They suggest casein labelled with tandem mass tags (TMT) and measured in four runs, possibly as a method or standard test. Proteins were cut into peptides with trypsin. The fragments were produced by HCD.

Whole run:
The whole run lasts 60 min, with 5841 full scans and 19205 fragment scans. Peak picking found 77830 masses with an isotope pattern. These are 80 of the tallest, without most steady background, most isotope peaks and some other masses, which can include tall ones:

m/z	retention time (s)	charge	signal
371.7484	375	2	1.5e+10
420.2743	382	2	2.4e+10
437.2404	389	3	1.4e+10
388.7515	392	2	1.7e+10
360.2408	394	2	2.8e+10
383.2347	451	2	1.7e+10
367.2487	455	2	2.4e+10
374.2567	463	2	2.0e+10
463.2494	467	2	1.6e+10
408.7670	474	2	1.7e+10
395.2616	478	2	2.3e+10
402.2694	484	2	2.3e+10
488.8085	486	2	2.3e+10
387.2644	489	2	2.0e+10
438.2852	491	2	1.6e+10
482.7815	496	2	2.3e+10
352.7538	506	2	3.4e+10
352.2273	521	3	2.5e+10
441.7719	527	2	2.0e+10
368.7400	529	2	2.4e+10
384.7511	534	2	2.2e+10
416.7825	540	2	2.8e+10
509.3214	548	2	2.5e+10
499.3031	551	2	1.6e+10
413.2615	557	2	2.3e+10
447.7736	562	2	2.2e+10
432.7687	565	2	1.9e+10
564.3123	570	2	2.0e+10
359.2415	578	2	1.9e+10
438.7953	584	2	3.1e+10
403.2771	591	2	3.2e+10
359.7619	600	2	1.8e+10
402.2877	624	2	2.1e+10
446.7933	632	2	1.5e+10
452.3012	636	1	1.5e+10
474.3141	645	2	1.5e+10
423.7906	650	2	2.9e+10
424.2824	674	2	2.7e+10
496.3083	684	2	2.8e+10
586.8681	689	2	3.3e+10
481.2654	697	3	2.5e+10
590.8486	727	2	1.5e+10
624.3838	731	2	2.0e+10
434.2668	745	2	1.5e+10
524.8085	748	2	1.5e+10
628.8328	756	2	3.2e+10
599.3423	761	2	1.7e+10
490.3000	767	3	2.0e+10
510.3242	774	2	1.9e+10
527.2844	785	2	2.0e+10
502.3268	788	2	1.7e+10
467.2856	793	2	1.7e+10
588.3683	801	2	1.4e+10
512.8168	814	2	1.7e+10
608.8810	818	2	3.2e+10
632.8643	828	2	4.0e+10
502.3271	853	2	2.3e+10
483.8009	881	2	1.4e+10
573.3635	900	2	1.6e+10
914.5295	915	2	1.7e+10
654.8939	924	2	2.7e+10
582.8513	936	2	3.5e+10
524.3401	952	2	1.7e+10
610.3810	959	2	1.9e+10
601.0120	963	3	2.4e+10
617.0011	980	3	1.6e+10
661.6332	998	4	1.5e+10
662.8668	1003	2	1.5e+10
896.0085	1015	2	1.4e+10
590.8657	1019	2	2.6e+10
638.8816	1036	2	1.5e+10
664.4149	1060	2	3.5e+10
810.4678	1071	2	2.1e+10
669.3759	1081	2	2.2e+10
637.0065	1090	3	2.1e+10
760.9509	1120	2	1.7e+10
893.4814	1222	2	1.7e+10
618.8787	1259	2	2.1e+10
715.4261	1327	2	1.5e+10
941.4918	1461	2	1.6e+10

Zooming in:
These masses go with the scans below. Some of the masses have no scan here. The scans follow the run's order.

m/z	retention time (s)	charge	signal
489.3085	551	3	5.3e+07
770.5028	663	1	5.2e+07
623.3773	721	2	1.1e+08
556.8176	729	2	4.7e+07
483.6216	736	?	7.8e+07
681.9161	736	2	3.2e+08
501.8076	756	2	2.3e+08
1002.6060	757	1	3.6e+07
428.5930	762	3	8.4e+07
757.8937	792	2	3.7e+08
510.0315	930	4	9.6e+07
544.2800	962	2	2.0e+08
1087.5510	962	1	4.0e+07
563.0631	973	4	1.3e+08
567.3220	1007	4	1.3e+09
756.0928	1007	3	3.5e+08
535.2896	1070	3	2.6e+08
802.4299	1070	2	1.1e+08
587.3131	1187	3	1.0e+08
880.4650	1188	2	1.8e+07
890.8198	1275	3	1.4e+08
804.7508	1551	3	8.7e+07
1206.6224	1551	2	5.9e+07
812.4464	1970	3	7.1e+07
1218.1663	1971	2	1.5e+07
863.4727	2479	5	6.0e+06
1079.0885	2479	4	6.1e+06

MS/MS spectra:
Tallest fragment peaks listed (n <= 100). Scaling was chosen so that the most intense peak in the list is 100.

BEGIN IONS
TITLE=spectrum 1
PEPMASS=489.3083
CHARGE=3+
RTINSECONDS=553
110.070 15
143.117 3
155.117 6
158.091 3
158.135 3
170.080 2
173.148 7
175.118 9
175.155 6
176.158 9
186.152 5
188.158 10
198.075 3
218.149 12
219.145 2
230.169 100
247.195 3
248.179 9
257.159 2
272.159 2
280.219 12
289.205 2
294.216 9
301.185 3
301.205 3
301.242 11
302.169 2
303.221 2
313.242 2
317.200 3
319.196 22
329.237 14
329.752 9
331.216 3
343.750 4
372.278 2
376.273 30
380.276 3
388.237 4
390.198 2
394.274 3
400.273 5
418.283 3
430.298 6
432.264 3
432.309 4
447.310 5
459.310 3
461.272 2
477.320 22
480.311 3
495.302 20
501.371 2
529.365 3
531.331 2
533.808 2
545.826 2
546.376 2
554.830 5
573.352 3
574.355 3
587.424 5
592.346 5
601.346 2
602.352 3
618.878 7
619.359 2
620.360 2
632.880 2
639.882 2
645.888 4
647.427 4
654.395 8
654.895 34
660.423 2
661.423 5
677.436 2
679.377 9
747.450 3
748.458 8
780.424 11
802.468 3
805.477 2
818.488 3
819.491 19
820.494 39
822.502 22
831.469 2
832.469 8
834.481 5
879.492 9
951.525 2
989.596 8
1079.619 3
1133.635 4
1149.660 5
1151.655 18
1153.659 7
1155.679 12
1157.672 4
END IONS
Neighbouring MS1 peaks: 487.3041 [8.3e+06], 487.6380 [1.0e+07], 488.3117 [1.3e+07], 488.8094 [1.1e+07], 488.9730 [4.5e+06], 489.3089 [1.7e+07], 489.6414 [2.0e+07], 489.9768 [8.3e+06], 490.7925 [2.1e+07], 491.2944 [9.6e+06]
Candidate: [TMT6plex]-K[TMT6plex]VTSDTK[TMT6plex]
How sure: 99%
Could also be: nothing close
Peak labels: 230.169 (cleaved tag) | 294.216 (b1^2) | 343.750 (b2^2) | 376.273 (y1) | 394.274 (b3^2) | 459.310 (y2-H2O) | 477.320 (y2) | 495.302 (b5^2) | 545.826 (b6^2) | 587.424 (b1) | 592.346 (y3) | 679.377 (y4) | 780.424 (y5) | 879.492 (y6) | 989.596 (b5)

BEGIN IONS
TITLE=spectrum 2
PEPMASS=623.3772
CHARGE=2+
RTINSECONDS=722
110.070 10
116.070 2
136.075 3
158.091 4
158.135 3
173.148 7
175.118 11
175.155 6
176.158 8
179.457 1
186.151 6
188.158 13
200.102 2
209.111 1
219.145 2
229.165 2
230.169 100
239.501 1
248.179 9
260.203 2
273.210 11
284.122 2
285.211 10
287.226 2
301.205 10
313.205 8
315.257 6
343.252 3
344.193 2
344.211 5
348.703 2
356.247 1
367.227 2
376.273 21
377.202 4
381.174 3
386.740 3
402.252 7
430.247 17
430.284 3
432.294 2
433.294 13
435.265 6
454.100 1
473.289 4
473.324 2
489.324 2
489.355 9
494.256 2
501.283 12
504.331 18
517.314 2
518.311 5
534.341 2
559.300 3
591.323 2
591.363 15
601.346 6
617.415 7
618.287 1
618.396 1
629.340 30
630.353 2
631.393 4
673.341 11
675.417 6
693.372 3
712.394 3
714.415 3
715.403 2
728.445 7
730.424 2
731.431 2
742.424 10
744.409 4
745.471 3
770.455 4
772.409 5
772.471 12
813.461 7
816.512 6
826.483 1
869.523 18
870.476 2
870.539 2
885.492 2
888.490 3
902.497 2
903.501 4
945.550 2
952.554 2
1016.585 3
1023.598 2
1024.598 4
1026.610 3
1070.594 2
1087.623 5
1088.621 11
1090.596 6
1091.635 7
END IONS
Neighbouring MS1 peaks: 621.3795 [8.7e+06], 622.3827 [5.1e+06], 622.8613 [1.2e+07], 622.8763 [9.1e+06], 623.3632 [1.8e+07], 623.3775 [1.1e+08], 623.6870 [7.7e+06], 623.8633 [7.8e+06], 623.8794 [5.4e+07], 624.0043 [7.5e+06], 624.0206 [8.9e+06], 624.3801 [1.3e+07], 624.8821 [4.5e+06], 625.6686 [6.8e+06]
Candidate: [TMT6plex]-AEAQIAGK[TMT6plex]
How sure: 99%
Could also be: nothing close
Peak labels: 230.169 (cleaved tag) | 273.210 (a1) | 301.205 (b1) | 376.273 (y1) | 402.252 (a2) | 430.247 (b2) | 433.294 (y2) | 473.289 (a3) | 501.283 (b3) | 504.331 (y3) | 601.346 (a4) | 617.415 (y4) | 629.340 (b4) | 728.445 (y5-NH3) | 742.424 (b5) | 745.471 (y5) | 813.461 (b6) | 816.512 (y6) | 870.476 (b7) | 945.550 (y7)

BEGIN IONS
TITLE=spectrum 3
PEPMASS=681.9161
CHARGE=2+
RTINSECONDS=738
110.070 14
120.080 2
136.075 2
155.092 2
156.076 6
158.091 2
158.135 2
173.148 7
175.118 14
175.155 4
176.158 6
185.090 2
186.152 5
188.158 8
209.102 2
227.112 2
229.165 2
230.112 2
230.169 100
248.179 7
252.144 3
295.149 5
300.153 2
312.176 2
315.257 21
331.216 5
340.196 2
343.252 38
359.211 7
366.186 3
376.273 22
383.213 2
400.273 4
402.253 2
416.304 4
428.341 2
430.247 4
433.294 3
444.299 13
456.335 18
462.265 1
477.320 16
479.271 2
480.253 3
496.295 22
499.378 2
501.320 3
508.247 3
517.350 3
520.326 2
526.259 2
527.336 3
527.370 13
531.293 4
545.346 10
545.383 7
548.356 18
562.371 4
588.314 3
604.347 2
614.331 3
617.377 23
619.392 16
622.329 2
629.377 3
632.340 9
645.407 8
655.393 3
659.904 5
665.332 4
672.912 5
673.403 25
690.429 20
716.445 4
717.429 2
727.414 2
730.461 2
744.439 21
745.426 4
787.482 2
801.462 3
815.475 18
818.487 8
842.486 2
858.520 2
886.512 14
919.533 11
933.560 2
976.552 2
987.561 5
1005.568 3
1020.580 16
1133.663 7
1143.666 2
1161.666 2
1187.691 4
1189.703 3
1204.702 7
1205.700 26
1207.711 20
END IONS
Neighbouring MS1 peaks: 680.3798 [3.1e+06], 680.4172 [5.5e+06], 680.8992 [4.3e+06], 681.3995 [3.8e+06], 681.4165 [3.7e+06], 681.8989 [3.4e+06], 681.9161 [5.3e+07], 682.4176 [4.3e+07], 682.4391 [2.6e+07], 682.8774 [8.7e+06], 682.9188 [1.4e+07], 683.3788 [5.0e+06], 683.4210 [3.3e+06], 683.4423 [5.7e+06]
Candidate: [TMT6plex]-LTTQAAATK[TMT6plex]
How sure: 99%
Could also be: nothing close
Peak labels: 230.169 (cleaved tag) | 315.257 (a1) | 343.252 (b1) | 376.273 (y1) | 416.304 (a2) | 444.299 (b2) | 477.320 (y2) | 517.350 (a3) | 527.336 (b3-H2O) | 545.346 (b3) | 548.356 (y3) | 619.392 (y4) | 645.407 (a4) | 655.393 (b4-H2O) | 672.912 (prec-H2O^2) | 673.403 (b4) | 690.429 (y5) | 716.445 (a5) | 727.414 (b5-NH3) | 744.439 (b5) | 787.482 (a6) | 801.462 (y6-NH3) | 815.475 (b6) | 818.487 (y6) | 858.520 (a7) | 886.512 (b7) | 919.533 (y7) | 987.561 (b8) | 1020.580 (y8)

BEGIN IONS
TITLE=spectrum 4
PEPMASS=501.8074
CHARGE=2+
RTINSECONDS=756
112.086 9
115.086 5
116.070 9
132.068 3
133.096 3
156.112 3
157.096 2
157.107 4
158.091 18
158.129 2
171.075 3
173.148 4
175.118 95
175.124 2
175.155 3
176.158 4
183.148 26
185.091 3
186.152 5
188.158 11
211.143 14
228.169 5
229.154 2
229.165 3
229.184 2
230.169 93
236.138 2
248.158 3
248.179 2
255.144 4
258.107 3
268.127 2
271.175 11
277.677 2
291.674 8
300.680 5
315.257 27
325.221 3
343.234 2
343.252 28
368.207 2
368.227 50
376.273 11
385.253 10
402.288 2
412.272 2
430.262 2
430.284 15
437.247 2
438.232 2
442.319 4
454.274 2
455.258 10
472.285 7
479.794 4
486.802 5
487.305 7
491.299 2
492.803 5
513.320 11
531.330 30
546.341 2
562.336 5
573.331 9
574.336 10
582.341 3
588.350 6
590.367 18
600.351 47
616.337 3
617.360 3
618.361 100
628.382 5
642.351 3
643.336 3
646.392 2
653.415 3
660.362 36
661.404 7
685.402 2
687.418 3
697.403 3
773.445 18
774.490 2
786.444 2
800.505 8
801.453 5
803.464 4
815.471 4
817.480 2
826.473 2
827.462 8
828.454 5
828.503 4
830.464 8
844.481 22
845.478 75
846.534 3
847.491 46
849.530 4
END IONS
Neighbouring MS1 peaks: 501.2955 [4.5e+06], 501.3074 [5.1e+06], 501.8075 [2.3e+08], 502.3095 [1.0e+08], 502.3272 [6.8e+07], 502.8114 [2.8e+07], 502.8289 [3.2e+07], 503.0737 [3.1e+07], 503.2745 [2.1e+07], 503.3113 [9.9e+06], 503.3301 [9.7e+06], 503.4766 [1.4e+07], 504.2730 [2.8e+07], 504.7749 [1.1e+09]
Candidate: [TMT6plex]-ISTSPIR
How sure: 95%
Could also be: nothing close
Peak labels: 112.086 (imm R-NH3) | 157.096 (int. SP-CO) | 157.107 (y1-H2O) | 158.091 (y1-NH3) | 175.118 (y1) | 183.148 (int. PI-CO) | 185.091 (int. SP) | 211.143 (int. PI) | 230.169 (cleaved tag) | 271.175 (y2-NH3) | 315.257 (a1) | 343.252 (b1) | 368.227 (y3-NH3) | 385.253 (y3) | 402.288 (a2) | 412.272 (b2-H2O) | 430.284 (b2) | 454.274 (y4-H2O) | 455.258 (y4-NH3) | 472.285 (y4) | 492.803 (prec-H2O^2) | 513.320 (b3-H2O) | 531.330 (b3) | 573.331 (y5) | 590.367 (a4) | 600.351 (b4-H2O) | 618.361 (b4) | 642.351 (y6-H2O) | 643.336 (y6-NH3) | 660.362 (y6) | 697.403 (b5-H2O) | 800.505 (a6) | 828.503 (b6)

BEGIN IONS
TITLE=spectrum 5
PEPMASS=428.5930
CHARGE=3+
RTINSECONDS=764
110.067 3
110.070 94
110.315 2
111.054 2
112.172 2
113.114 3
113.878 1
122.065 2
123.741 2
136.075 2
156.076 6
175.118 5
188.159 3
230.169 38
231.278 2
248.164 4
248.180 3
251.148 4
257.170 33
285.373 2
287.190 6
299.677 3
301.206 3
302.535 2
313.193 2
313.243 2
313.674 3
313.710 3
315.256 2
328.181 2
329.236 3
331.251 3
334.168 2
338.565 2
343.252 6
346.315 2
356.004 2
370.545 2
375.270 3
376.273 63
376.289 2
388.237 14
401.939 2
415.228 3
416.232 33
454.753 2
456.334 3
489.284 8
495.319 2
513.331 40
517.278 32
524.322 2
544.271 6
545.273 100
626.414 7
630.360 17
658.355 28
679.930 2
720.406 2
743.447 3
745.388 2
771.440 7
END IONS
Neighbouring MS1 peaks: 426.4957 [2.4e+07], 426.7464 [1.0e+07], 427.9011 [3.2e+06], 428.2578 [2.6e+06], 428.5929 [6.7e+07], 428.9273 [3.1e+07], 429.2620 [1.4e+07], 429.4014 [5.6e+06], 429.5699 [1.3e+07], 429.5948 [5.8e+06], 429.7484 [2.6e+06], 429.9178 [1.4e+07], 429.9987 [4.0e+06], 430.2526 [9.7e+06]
Candidate: [TMT6plex]-GEEIIHK[TMT6plex]
How sure: 50%
Could also be: [TMT6plex]-GEEILHK[TMT6plex] - 50%
These differ only by I and L, which have the same mass.
Peak labels (first sequence): 110.070 (imm H) | 230.169 (cleaved tag) | 251.148 (int. IH) | 257.170 (y2^2) | 287.190 (b1) | 313.710 (y3^2) | 376.273 (y1) | 388.237 (a2) | 416.232 (b2) | 454.753 (b6^2) | 495.319 (y2-H2O) | 513.331 (y2) | 517.278 (a3) | 545.273 (b3) | 626.414 (y3) | 630.360 (a4) | 658.355 (b4) | 743.447 (a5) | 771.440 (b5)

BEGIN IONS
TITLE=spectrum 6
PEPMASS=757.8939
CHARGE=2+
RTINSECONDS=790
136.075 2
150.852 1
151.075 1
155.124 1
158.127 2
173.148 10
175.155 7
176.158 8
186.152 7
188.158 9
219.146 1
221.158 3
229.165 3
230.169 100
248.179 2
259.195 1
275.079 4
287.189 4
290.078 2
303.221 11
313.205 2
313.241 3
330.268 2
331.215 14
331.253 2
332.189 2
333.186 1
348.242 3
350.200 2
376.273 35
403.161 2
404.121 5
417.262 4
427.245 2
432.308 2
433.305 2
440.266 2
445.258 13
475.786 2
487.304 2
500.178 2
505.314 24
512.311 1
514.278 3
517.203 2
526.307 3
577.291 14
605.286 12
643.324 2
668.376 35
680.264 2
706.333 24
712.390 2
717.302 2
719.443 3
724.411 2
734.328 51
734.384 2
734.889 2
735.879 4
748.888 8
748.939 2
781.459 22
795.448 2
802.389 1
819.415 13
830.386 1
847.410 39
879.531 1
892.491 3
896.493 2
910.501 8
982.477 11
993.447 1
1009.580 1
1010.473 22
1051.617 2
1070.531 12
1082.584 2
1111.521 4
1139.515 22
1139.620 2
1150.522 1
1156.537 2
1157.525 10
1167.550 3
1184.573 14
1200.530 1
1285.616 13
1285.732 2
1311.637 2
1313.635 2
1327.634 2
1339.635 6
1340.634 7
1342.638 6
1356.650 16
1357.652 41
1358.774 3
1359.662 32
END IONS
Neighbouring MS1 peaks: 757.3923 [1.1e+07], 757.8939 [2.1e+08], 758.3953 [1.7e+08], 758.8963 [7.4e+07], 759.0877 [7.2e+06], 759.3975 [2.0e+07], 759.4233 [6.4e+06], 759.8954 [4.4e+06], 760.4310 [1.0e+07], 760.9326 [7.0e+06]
Candidate: [TMT6plex]-TNC[Carbamidomethyl]ELYEK[TMT6plex]
How sure: 99%
Could also be: nothing close
Peak labels: 136.075 (imm Y) | 230.169 (cleaved tag) | 275.079 (int. NC[Carbamidomethyl]) | 290.078 (int. C[Carbamidomethyl]E) | 303.221 (a1) | 331.215 (b1) | 376.273 (y1) | 403.161 (int. C[Carbamidomethyl]EL) | 404.121 (int. NC[Carbamidomethyl]E) | 417.262 (a2) | 427.245 (b2-H2O) | 445.258 (b2) | 487.304 (y2-H2O) | 505.314 (y2) | 517.203 (int. NC[Carbamidomethyl]EL) | 577.291 (a3) | 605.286 (b3) | 668.376 (y3) | 706.333 (a4) | 717.302 (b4-NH3) | 734.328 (b4) | 748.888 (prec-H2O^2) | 781.459 (y4) | 819.415 (a5) | 830.386 (b5-NH3) | 847.410 (b5) | 892.491 (y5-H2O) | 910.501 (y5) | 982.477 (a6) | 993.447 (b6-NH3) | 1010.473 (b6) | 1070.531 (y6) | 1111.521 (a7) | 1139.515 (b7) | 1167.550 (y7-NH3) | 1184.573 (y7)

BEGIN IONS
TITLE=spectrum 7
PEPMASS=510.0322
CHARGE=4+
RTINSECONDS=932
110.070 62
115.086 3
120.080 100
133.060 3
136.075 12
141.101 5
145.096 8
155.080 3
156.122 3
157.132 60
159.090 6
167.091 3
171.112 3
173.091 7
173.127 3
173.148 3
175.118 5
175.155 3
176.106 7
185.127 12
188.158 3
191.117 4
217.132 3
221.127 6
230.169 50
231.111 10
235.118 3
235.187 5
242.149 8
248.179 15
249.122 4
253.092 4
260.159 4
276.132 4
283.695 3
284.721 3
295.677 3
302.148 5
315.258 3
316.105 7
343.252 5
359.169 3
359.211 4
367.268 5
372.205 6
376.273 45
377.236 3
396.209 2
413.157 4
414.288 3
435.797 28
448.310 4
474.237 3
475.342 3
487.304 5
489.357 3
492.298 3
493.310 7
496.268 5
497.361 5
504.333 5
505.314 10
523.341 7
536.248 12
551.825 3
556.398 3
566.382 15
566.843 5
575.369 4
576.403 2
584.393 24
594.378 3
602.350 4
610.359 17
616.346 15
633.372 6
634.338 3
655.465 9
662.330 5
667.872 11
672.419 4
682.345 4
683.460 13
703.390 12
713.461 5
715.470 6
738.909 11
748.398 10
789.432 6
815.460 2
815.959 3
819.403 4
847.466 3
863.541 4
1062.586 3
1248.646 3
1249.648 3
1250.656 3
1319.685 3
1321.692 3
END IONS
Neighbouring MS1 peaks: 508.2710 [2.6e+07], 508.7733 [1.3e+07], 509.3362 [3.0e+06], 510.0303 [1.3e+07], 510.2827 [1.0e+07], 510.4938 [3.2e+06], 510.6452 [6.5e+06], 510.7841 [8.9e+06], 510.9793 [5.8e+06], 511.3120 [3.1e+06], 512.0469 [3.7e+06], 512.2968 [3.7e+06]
Candidate: AIGAFTAADSFDHK[TMT6plex]K[TMT6plex]
How sure: 99%
Could also be: nothing close
Peak labels: 110.070 (imm H) | 120.080 (imm F) | 145.096 (int. TA-CO) | 155.080 (int. TA-H2O) | 157.132 (a2) | 171.112 (int. IG) | 173.091 (int. TA) | 185.127 (b2) | 221.127 (int. FT-CO) | 230.169 (cleaved tag) | 231.111 (int. FT-H2O) | 242.149 (b3) | 249.122 (int. FT) | 253.092 (int. DH) | 276.132 (int. GAF) | 367.268 (y2^2) | 376.273 (y1) | 435.797 (y3^2) | 493.310 (y4^2) | 566.843 (y5^2) | 610.359 (y6^2) | 667.872 (y7^2) | 703.390 (y8^2) | 738.909 (y9^2) | 789.432 (y10^2)

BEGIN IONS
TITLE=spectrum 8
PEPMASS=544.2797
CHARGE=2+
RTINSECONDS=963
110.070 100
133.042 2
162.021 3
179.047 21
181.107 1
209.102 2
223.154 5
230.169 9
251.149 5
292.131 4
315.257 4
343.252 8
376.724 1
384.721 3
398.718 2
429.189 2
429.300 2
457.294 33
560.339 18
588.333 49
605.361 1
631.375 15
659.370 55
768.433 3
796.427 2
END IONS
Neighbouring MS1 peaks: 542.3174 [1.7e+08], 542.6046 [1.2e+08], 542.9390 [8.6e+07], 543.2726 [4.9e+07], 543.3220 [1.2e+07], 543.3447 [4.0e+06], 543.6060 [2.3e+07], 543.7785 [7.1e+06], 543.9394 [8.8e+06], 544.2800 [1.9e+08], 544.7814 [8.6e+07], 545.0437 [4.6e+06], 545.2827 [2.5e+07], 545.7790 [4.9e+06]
Candidate: [TMT6plex]-INMAHLC[Carbamidomethyl]
How sure: 99%
Could also be: nothing close
Peak labels: 110.070 (imm H) | 133.042 (imm C(cam)) | 179.047 (y1) | 181.107 (int. AH-CO) | 209.102 (int. AH) | 223.154 (int. HL-CO) | 230.169 (cleaved tag) | 251.149 (int. HL) | 292.131 (y2) | 315.257 (a1) | 343.252 (b1) | 398.718 (b5^2) | 429.189 (y3) | 429.300 (a2) | 457.294 (b2) | 560.339 (a3) | 588.333 (b3) | 631.375 (a4) | 659.370 (b4) | 768.433 (a5) | 796.427 (b5)

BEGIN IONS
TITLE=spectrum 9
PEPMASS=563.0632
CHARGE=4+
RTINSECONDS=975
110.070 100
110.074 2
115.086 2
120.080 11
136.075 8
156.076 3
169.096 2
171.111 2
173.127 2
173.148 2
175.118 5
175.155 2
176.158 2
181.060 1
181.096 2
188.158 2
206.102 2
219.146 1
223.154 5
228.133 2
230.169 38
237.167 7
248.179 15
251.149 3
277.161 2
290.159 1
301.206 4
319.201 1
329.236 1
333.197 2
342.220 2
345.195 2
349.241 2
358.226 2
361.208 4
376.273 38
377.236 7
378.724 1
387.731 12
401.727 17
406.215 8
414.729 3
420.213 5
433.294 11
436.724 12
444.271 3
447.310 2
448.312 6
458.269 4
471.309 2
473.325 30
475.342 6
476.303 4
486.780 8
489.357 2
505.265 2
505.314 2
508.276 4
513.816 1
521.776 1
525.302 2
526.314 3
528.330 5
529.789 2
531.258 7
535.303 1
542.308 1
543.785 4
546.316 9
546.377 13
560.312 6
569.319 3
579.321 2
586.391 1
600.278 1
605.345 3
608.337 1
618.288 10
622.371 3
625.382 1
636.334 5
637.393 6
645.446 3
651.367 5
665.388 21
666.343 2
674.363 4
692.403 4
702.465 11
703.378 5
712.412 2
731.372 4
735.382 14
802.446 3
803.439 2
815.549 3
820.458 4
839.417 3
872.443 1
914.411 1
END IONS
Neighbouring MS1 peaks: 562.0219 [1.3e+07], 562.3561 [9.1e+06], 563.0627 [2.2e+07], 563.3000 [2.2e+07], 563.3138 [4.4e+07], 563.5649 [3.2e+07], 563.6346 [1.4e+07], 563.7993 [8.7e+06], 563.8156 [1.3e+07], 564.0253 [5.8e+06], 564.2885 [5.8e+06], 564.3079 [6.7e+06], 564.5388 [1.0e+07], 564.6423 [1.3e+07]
Candidate: [TMT6plex]-QLGHHIGFLSVQDDPK[TMT6plex]
How sure: 99%
Could also be: nothing close
Peak labels: 110.070 (imm H) | 120.080 (imm F) | 171.111 (int. LG) | 223.154 (int. HI-CO) | 228.133 (int. VQ) | 230.169 (cleaved tag) | 237.167 (y2^2) | 251.149 (int. HI) | 333.197 (b4^2) | 358.226 (b1) | 376.273 (y1) | 401.727 (b5^2) | 458.269 (b6^2) | 471.309 (b2) | 473.325 (y2) | 486.780 (b7^2) | 528.330 (b3) | 560.312 (b8^2) | 608.337 (b9-NH3^2) | 637.393 (a4) | 651.367 (b10-H2O^2) | 665.388 (b4) | 703.378 (y4) | 802.446 (b5)

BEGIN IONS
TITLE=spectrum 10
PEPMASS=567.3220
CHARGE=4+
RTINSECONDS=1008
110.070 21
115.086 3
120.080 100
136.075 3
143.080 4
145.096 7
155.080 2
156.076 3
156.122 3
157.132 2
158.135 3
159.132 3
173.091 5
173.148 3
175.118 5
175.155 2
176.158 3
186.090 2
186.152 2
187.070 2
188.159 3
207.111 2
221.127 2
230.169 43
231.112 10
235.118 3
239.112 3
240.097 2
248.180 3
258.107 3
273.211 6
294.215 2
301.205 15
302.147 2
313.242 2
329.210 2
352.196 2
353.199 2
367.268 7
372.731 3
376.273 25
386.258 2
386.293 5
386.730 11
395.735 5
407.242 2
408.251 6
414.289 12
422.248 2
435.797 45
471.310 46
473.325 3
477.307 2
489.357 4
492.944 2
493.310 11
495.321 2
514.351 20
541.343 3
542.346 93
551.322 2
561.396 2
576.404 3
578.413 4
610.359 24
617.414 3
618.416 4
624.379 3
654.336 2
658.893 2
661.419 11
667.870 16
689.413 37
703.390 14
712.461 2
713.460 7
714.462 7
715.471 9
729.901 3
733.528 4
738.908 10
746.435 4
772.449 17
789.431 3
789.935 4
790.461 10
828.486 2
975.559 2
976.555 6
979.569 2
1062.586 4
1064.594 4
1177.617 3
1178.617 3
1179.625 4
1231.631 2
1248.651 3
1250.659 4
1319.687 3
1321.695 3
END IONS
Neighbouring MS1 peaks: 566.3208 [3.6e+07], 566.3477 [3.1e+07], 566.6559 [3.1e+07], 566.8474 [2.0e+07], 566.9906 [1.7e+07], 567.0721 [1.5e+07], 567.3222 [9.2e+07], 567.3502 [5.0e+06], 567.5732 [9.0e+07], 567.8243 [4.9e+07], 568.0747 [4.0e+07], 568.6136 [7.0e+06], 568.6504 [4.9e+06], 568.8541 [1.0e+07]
Compared with scan 7, this peptide measures about 229.16 Da heavier. Shared peaks include scan 7's y2^2, y3^2, y4^2, y6^2, y7^2, y8^2, y9^2 and y10^2. Moved by the same mass: scan 7's b2 to 414.289, b3 to 471.310.
Candidate: [TMT6plex]-AIGAFTAADSFDHK[TMT6plex]K[TMT6plex]
How sure: 99%
Could also be: nothing close
Peak labels: 110.070 (imm H) | 115.086 (int. AA-CO) | 120.080 (imm F) | 143.080 (int. AA) | 145.096 (int. TA-CO) | 155.080 (int. TA-H2O) | 173.091 (int. TA) | 187.070 (int. AD) | 230.169 (cleaved tag) | 258.107 (int. AAD) | 273.211 (a1) | 301.205 (b1) | 329.210 (y4^3) | 367.268 (y2^2) | 376.273 (y1) | 386.293 (a2) | 407.242 (y6^3) | 414.289 (b2) | 435.797 (y3^2) | 471.310 (b3) | 492.944 (y9^3) | 493.310 (y4^2) | 495.321 (int. HK[TMT6plex]) | 514.351 (a4) | 542.346 (b4) | 610.359 (y6^2) | 661.419 (a5) | 667.870 (y7^2) | 689.413 (b5) | 703.390 (y8^2) | 729.901 (y9-H2O^2) | 733.528 (y2) | 738.908 (y9^2) | 772.449 (b6-H2O) | 789.431 (y10^2) | 789.935 (y10^2 isotope) | 790.461 (b6)

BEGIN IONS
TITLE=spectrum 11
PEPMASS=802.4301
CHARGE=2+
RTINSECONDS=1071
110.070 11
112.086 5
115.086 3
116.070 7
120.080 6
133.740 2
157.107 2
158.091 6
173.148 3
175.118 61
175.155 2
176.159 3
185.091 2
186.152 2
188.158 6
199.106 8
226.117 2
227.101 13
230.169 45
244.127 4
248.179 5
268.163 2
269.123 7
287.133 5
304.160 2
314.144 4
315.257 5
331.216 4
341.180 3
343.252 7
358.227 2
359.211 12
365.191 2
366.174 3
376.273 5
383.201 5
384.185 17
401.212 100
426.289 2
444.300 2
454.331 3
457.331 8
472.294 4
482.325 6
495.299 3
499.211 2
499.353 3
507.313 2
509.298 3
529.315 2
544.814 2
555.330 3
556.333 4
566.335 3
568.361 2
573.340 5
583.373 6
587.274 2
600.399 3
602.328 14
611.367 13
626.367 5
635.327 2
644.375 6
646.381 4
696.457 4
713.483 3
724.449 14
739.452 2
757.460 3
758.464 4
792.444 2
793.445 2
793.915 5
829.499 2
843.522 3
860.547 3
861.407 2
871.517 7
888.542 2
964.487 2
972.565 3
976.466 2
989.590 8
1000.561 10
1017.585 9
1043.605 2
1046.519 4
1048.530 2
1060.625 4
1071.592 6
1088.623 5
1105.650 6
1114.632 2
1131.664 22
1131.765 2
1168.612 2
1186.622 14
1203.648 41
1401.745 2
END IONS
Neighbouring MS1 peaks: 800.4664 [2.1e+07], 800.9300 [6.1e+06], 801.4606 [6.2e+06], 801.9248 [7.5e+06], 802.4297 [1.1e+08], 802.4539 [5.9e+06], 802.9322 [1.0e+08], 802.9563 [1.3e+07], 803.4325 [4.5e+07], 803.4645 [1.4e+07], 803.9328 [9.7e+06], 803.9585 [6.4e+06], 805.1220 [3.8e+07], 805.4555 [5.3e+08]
Candidate: [TMT6plex]-LRELFEADPER
How sure: 99%
Could also be: nothing close
Peak labels: 112.086 (imm R-NH3) | 120.080 (imm F) | 157.107 (y1-H2O) | 158.091 (y1-NH3) | 175.118 (y1) | 199.106 (int. PE-CO) | 227.101 (int. PE) | 230.169 (cleaved tag) | 287.133 (y2-NH3) | 304.160 (y2) | 315.257 (a1) | 343.252 (b1) | 383.201 (y3-H2O) | 384.185 (y3-NH3) | 401.212 (y3) | 482.325 (b2-NH3) | 499.211 (y4-NH3) | 499.353 (b2) | 509.298 (b6^2) | 544.814 (b7^2) | 587.274 (y5) | 600.399 (a3) | 602.328 (b8^2) | 611.367 (b3-NH3) | 724.449 (b4-NH3) | 793.915 (prec-NH3^2) | 860.547 (a5) | 871.517 (b5-NH3) | 888.542 (b5) | 976.466 (y8) | 989.590 (a6) | 1000.561 (b6-NH3) | 1017.585 (b6) | 1060.625 (a7) | 1071.592 (b7-NH3) | 1088.623 (b7) | 1186.622 (b8-NH3) | 1203.648 (b8)

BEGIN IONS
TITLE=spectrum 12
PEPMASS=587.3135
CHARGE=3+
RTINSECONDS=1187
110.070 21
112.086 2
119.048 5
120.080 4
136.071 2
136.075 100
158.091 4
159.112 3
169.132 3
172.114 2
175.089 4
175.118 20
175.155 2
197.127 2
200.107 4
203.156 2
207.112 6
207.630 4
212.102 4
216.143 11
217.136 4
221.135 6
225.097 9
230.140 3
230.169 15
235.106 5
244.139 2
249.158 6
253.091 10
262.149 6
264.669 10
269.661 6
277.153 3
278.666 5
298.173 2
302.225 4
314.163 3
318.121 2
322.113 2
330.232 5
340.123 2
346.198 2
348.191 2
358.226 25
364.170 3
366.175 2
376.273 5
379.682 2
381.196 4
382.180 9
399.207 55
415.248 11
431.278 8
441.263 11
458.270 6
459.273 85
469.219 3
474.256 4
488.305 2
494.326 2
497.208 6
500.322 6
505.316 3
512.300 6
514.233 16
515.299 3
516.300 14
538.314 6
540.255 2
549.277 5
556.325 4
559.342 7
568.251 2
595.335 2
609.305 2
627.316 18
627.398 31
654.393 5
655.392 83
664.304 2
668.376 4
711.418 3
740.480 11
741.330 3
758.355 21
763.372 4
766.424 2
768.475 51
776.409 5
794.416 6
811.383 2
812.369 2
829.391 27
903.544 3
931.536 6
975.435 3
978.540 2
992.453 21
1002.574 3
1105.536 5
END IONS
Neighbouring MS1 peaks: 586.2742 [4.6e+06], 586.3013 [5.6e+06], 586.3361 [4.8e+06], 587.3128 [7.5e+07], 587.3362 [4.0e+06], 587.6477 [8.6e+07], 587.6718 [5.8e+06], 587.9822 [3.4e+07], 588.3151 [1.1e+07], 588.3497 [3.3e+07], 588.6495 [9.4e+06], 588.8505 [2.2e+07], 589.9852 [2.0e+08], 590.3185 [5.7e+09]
Candidate: [TMT6plex]-QTPVLYAMLDHSR
How sure: 99%
Could also be: nothing close
Peak labels: 110.070 (imm H) | 112.086 (imm R-NH3) | 136.075 (imm Y) | 158.091 (y1-NH3) | 169.132 (int. PV-CO) | 175.118 (y1) | 197.127 (int. PV) | 200.107 (y3^2) | 207.112 (int. YA-CO) | 225.097 (int. HS) | 230.169 (cleaved tag) | 235.106 (int. YA) | 244.139 (y2-H2O) | 249.158 (int. LY-CO) | 253.091 (int. DH) | 262.149 (y2) | 277.153 (int. LY) | 298.173 (int. TPV) | 314.163 (y5^2) | 322.113 (int. DHS-H2O) | 330.232 (a1) | 340.123 (int. DHS) | 348.191 (int. LYA) | 358.226 (b1) | 366.175 (int. LDH) | 379.682 (y6^2) | 381.196 (y3-H2O) | 382.180 (y3-NH3) | 399.207 (y3) | 431.278 (a2) | 441.263 (b2-H2O) | 459.273 (b2) | 497.208 (y4-NH3) | 514.233 (y4) | 538.314 (b3-H2O) | 556.325 (b3) | 609.305 (y5-H2O) | 627.316 (y5) | 627.398 (a4) | 655.392 (b4) | 740.480 (a5) | 741.330 (y6-NH3) | 758.355 (y6) | 768.475 (b5) | 811.383 (y7-H2O) | 812.369 (y7-NH3) | 829.391 (y7) | 903.544 (a6) | 931.536 (b6) | 975.435 (y8-NH3) | 992.453 (y8) | 1002.574 (b7) | 1105.536 (y9)

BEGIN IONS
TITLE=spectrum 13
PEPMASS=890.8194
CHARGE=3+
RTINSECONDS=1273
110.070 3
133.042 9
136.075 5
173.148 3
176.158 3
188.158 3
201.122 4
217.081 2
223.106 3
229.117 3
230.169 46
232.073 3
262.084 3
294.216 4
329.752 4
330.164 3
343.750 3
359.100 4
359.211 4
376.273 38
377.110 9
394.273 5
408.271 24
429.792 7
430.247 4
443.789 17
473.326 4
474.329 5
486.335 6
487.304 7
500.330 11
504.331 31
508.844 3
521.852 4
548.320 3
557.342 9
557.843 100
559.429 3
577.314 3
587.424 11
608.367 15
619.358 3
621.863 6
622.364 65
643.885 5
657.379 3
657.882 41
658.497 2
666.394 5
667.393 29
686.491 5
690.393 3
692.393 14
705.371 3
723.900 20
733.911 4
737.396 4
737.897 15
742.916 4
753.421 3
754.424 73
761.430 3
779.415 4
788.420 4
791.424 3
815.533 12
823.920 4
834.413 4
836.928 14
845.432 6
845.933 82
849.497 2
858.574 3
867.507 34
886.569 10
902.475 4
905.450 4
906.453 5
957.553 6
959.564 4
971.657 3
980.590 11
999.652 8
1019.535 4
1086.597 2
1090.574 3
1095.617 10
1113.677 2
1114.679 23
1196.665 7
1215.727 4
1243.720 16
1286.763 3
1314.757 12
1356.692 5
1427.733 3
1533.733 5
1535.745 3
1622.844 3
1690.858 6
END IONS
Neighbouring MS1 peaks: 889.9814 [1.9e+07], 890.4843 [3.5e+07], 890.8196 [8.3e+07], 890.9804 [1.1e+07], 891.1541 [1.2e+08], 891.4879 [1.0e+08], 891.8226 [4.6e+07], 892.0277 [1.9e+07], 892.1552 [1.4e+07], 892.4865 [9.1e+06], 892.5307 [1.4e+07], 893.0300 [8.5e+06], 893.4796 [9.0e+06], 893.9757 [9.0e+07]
Candidate: [TMT6plex]-K[TMT6plex]VEALDEAC[Carbamidomethyl]TDLLSYQK[TMT6plex]
How sure: 99%
Could also be: nothing close
Peak labels: 133.042 (imm C(cam)) | 136.075 (imm Y) | 201.122 (int. LS) | 217.081 (int. TD) | 229.117 (int. VE) | 230.169 (cleaved tag) | 232.073 (int. AC[Carbamidomethyl]) | 262.084 (int. C[Carbamidomethyl]T) | 294.216 (b1^2) | 330.164 (int. TDL) | 343.750 (b2^2) | 359.100 (int. C[Carbamidomethyl]TD-H2O) | 376.273 (y1) | 377.110 (int. C[Carbamidomethyl]TD) | 408.271 (b3^2) | 443.789 (b4^2) | 487.304 (y2-NH3) | 500.330 (b5^2) | 504.331 (y2) | 557.843 (b6^2) | 559.429 (a1) | 587.424 (b1) | 622.364 (b7^2) | 657.882 (b8^2) | 658.497 (a2) | 667.393 (y3) | 686.491 (b2) | 737.396 (y4-NH3) | 737.897 (b9^2) | 754.424 (y4) | 779.415 (b10-H2O^2) | 788.420 (b10^2) | 815.533 (b3) | 836.928 (b11-H2O^2) | 845.933 (b11^2) | 849.497 (y5-H2O) | 858.574 (a4) | 867.507 (y5) | 886.569 (b4) | 902.475 (b12^2) | 971.657 (a5) | 980.590 (y6) | 999.652 (b5) | 1095.617 (y7) | 1114.679 (b6) | 1196.665 (y8) | 1215.727 (a7) | 1243.720 (b7) | 1286.763 (a8) | 1314.757 (b8) | 1356.692 (y9) | 1427.733 (y10) | 1690.858 (b11)

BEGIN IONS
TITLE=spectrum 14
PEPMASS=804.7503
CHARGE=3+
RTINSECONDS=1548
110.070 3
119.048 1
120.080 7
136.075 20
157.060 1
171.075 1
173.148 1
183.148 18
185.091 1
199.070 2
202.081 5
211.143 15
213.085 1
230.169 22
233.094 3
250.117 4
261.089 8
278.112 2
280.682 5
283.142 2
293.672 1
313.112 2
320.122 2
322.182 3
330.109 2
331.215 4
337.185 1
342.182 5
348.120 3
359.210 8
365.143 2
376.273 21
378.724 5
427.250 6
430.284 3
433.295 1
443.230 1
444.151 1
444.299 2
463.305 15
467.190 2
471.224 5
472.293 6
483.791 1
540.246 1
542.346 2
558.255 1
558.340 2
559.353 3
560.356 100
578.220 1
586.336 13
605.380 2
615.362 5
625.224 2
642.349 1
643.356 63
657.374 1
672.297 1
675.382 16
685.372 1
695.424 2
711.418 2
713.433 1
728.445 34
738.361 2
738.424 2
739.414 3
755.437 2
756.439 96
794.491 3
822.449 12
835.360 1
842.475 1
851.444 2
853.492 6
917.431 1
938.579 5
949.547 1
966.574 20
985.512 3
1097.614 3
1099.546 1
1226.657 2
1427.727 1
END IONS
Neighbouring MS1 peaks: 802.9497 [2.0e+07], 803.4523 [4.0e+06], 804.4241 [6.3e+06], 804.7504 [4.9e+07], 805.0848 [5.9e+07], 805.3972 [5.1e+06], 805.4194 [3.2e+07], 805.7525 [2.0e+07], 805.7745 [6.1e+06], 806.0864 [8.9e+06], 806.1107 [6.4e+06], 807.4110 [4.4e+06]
Candidate: [TMT6plex]-ELNGLPIMESNYFDPSK[TMT6plex]
How sure: 99%
Could also be: nothing close
Peak labels: 120.080 (imm F) | 136.075 (imm Y) | 183.148 (int. LP-CO) | 185.091 (int. PS) | 202.081 (int. SN) | 211.143 (int. LP) | 213.085 (int. DP) | 230.169 (cleaved tag) | 233.094 (int. ME-CO) | 250.117 (int. NY-CO) | 261.089 (int. ME) | 278.112 (int. NY) | 280.682 (y3^2) | 330.109 (int. MES-H2O) | 331.215 (a1) | 342.182 (int. PIM) | 348.120 (int. MES) | 359.210 (b1) | 365.143 (int. SNY) | 376.273 (y1) | 444.299 (a2) | 463.305 (y2) | 471.224 (int. PIME) | 472.293 (b2) | 542.346 (y3-H2O) | 558.255 (int. PIMES) | 558.340 (a3) | 560.356 (y3) | 586.336 (b3) | 615.362 (a4) | 643.356 (b4) | 657.374 (y4-H2O) | 672.297 (int. PIMESN) | 675.382 (y4) | 728.445 (a5) | 738.424 (b5-H2O) | 739.414 (b5-NH3) | 756.439 (b5) | 822.449 (y5) | 853.492 (b6) | 938.579 (a7) | 949.547 (b7-NH3) | 966.574 (b7) | 985.512 (y6) | 1097.614 (b8) | 1099.546 (y7) | 1226.657 (b9) | 1427.727 (b11)

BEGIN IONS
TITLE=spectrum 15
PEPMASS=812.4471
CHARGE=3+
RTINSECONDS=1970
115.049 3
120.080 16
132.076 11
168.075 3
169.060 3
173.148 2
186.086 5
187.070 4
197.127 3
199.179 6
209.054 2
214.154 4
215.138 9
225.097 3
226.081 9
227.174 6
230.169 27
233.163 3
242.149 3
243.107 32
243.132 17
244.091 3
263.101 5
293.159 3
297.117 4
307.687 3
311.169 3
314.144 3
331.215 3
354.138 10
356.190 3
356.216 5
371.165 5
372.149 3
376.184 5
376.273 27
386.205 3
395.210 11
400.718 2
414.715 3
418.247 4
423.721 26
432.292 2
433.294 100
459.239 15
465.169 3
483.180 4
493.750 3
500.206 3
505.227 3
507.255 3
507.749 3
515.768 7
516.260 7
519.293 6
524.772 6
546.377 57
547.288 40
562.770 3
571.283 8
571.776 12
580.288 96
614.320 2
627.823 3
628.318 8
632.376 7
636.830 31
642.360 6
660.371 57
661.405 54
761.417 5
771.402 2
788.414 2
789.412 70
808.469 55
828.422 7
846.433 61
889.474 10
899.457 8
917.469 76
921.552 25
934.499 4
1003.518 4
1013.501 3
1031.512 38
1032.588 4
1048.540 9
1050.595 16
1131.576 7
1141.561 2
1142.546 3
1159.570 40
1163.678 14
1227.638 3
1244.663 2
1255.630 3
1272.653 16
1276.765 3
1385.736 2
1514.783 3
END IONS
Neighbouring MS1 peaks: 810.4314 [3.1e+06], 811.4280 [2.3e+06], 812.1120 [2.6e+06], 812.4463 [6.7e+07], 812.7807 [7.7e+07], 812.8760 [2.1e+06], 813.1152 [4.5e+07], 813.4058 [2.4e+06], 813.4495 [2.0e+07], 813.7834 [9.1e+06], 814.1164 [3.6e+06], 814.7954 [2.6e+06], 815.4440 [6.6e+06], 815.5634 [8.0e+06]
Candidate: [TMT6plex]-TSEIEGANQLLELFDLGK[TMT6plex]
How sure: 99%
Could also be: nothing close
Peak labels: 120.080 (imm F) | 169.060 (int. EG-H2O) | 186.086 (int. AN) | 187.070 (int. EG) | 199.179 (int. LL-CO) | 214.154 (int. QL-CO) | 215.138 (int. EI-CO) | 227.174 (int. LL) | 230.169 (cleaved tag) | 242.149 (int. QL) | 243.107 (int. NQ) | 243.132 (int. EI) | 263.101 (int. FD) | 314.144 (int. ANQ) | 331.215 (b1) | 356.190 (int. NQL) | 356.216 (int. LLE) | 371.165 (int. GANQ) | 372.149 (int. EGAN) | 376.184 (int. LFD) | 376.273 (y1) | 418.247 (b2) | 433.294 (y2) | 505.227 (int. ELFD) | 519.293 (a3) | 546.377 (y3) | 547.288 (b3) | 632.376 (a4) | 642.360 (b4-H2O) | 660.371 (b4) | 661.405 (y4) | 761.417 (a5) | 771.402 (b5-H2O) | 789.412 (b5) | 808.469 (y5) | 828.422 (b6-H2O) | 846.433 (b6) | 889.474 (a7) | 899.457 (b7-H2O) | 917.469 (b7) | 921.552 (y6) | 1003.518 (a8) | 1013.501 (b8-H2O) | 1031.512 (b8) | 1032.588 (y7-H2O) | 1050.595 (y7) | 1131.576 (a9) | 1141.561 (b9-H2O) | 1142.546 (b9-NH3) | 1159.570 (b9) | 1163.678 (y8) | 1244.663 (a10) | 1255.630 (b10-NH3) | 1272.653 (b10) | 1276.765 (y9) | 1385.736 (b11) | 1514.783 (b12)

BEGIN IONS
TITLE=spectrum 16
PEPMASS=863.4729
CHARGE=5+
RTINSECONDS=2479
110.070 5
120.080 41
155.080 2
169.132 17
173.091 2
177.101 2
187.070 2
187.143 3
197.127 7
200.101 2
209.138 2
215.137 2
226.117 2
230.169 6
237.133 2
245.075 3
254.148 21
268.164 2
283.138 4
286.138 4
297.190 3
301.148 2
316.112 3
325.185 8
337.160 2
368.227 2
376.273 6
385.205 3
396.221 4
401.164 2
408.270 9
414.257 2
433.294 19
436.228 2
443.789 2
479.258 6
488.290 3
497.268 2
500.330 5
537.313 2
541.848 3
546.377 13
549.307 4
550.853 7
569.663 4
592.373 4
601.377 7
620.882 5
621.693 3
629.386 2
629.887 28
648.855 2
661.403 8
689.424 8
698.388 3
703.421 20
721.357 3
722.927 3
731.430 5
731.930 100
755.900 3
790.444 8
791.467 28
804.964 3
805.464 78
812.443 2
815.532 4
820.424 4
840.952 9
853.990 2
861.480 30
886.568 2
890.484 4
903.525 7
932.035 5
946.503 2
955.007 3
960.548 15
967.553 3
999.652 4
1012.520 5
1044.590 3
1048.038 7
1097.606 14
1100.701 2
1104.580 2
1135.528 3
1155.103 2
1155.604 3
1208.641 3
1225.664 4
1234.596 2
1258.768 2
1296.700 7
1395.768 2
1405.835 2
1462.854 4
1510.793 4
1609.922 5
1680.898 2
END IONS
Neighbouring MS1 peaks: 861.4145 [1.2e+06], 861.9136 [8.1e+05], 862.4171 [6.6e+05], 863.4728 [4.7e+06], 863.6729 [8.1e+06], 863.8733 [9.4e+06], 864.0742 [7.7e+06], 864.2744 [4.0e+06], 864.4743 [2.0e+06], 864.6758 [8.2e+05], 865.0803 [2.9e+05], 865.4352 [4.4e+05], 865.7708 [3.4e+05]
Candidate: [TMT6plex]-K[TMT6plex]LDALTTGFGFPVGAATLADEVGIDVAQHVAEDLGK[TMT6plex]
How sure: 99%
Could also be: nothing close
Peak labels: 110.070 (imm H) | 120.080 (imm F) | 155.080 (int. AT-H2O) | 169.132 (int. PV-CO) | 173.091 (int. AT) | 187.070 (int. DA) | 187.143 (int. LT-CO) | 197.127 (int. PV) | 200.101 (int. AQ) | 209.138 (int. HV-CO) | 215.137 (int. LT) | 230.169 (cleaved tag) | 237.133 (int. HV) | 245.075 (int. DE) | 254.148 (int. PVG) | 286.138 (int. EVG) | 301.148 (int. GAAT) | 316.112 (int. ADE) | 325.185 (int. PVGA) | 337.160 (int. AQH) | 376.273 (y1) | 385.205 (int. VGID) | 396.221 (int. PVGAA) | 401.164 (int. DEVG) | 408.270 (b3^2) | 433.294 (y2) | 436.228 (int. VAQH) | 443.789 (b4^2) | 497.268 (int. PVGAAT) | 500.330 (b5^2) | 541.848 (b6-H2O^2) | 546.377 (y3) | 549.307 (y8^2) | 550.853 (b6^2) | 592.373 (b7-H2O^2) | 601.377 (b7^2) | 620.882 (b8-H2O^2) | 629.887 (b8^2) | 648.855 (y10^2) | 661.403 (y4) | 698.388 (y11^2) | 703.421 (b9^2) | 722.927 (b10-H2O^2) | 731.930 (b10^2) | 755.900 (y12^2) | 790.444 (y5) | 805.464 (b11^2) | 812.443 (y13^2) | 815.532 (b3) | 840.952 (y14^2) | 853.990 (b12^2) | 861.480 (y6) | 886.568 (b4) | 890.484 (y15^2) | 903.525 (b13^2) | 932.035 (b14^2) | 946.503 (y16-NH3^2) | 955.007 (y16^2) | 960.548 (y7) | 967.553 (b15^2) | 999.652 (b5) | 1012.520 (y17^2) | 1044.590 (b17-H2O^2) | 1048.038 (y18^2) | 1097.606 (y8) | 1100.701 (b6) | 1104.580 (y19^2) | 1155.103 (y20^2) | 1155.604 (y20^2 isotope) | 1208.641 (y9-NH3) | 1225.664 (y9) | 1258.768 (b8) | 1296.700 (y10) | 1395.768 (y11) | 1405.835 (b9) | 1462.854 (b10) | 1510.793 (y12) | 1609.922 (b11) | 1680.898 (y14)

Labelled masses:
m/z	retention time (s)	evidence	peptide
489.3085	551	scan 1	[TMT6plex]-K[TMT6plex]VTSDTK[TMT6plex]
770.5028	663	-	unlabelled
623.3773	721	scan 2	[TMT6plex]-AEAQIAGK[TMT6plex]
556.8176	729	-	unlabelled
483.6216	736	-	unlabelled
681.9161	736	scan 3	[TMT6plex]-LTTQAAATK[TMT6plex]
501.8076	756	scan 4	[TMT6plex]-ISTSPIR
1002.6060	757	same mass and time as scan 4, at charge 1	[TMT6plex]-ISTSPIR
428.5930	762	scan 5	[TMT6plex]-GEEIIHK[TMT6plex] (I or L uncertain)
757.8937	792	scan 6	[TMT6plex]-TNC[Carbamidomethyl]ELYEK[TMT6plex]
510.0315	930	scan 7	AIGAFTAADSFDHK[TMT6plex]K[TMT6plex]
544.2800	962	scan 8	[TMT6plex]-INMAHLC[Carbamidomethyl]
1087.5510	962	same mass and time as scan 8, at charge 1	[TMT6plex]-INMAHLC[Carbamidomethyl]
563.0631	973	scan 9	[TMT6plex]-QLGHHIGFLSVQDDPK[TMT6plex]
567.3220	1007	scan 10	[TMT6plex]-AIGAFTAADSFDHK[TMT6plex]K[TMT6plex]
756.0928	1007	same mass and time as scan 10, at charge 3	[TMT6plex]-AIGAFTAADSFDHK[TMT6plex]K[TMT6plex]
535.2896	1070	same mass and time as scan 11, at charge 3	[TMT6plex]-LRELFEADPER
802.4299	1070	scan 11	[TMT6plex]-LRELFEADPER
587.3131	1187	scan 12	[TMT6plex]-QTPVLYAMLDHSR
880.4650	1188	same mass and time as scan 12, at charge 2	[TMT6plex]-QTPVLYAMLDHSR
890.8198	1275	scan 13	[TMT6plex]-K[TMT6plex]VEALDEAC[Carbamidomethyl]TDLLSYQK[TMT6plex]
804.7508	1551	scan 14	[TMT6plex]-ELNGLPIMESNYFDPSK[TMT6plex]
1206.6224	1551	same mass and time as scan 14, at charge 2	[TMT6plex]-ELNGLPIMESNYFDPSK[TMT6plex]
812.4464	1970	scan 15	[TMT6plex]-TSEIEGANQLLELFDLGK[TMT6plex]
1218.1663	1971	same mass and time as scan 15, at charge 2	[TMT6plex]-TSEIEGANQLLELFDLGK[TMT6plex]
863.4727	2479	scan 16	[TMT6plex]-K[TMT6plex]LDALTTGFGFPVGAATLADEVGIDVAQHVAEDLGK[TMT6plex]
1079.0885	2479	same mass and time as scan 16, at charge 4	[TMT6plex]-K[TMT6plex]LDALTTGFGFPVGAATLADEVGIDVAQHVAEDLGK[TMT6plex]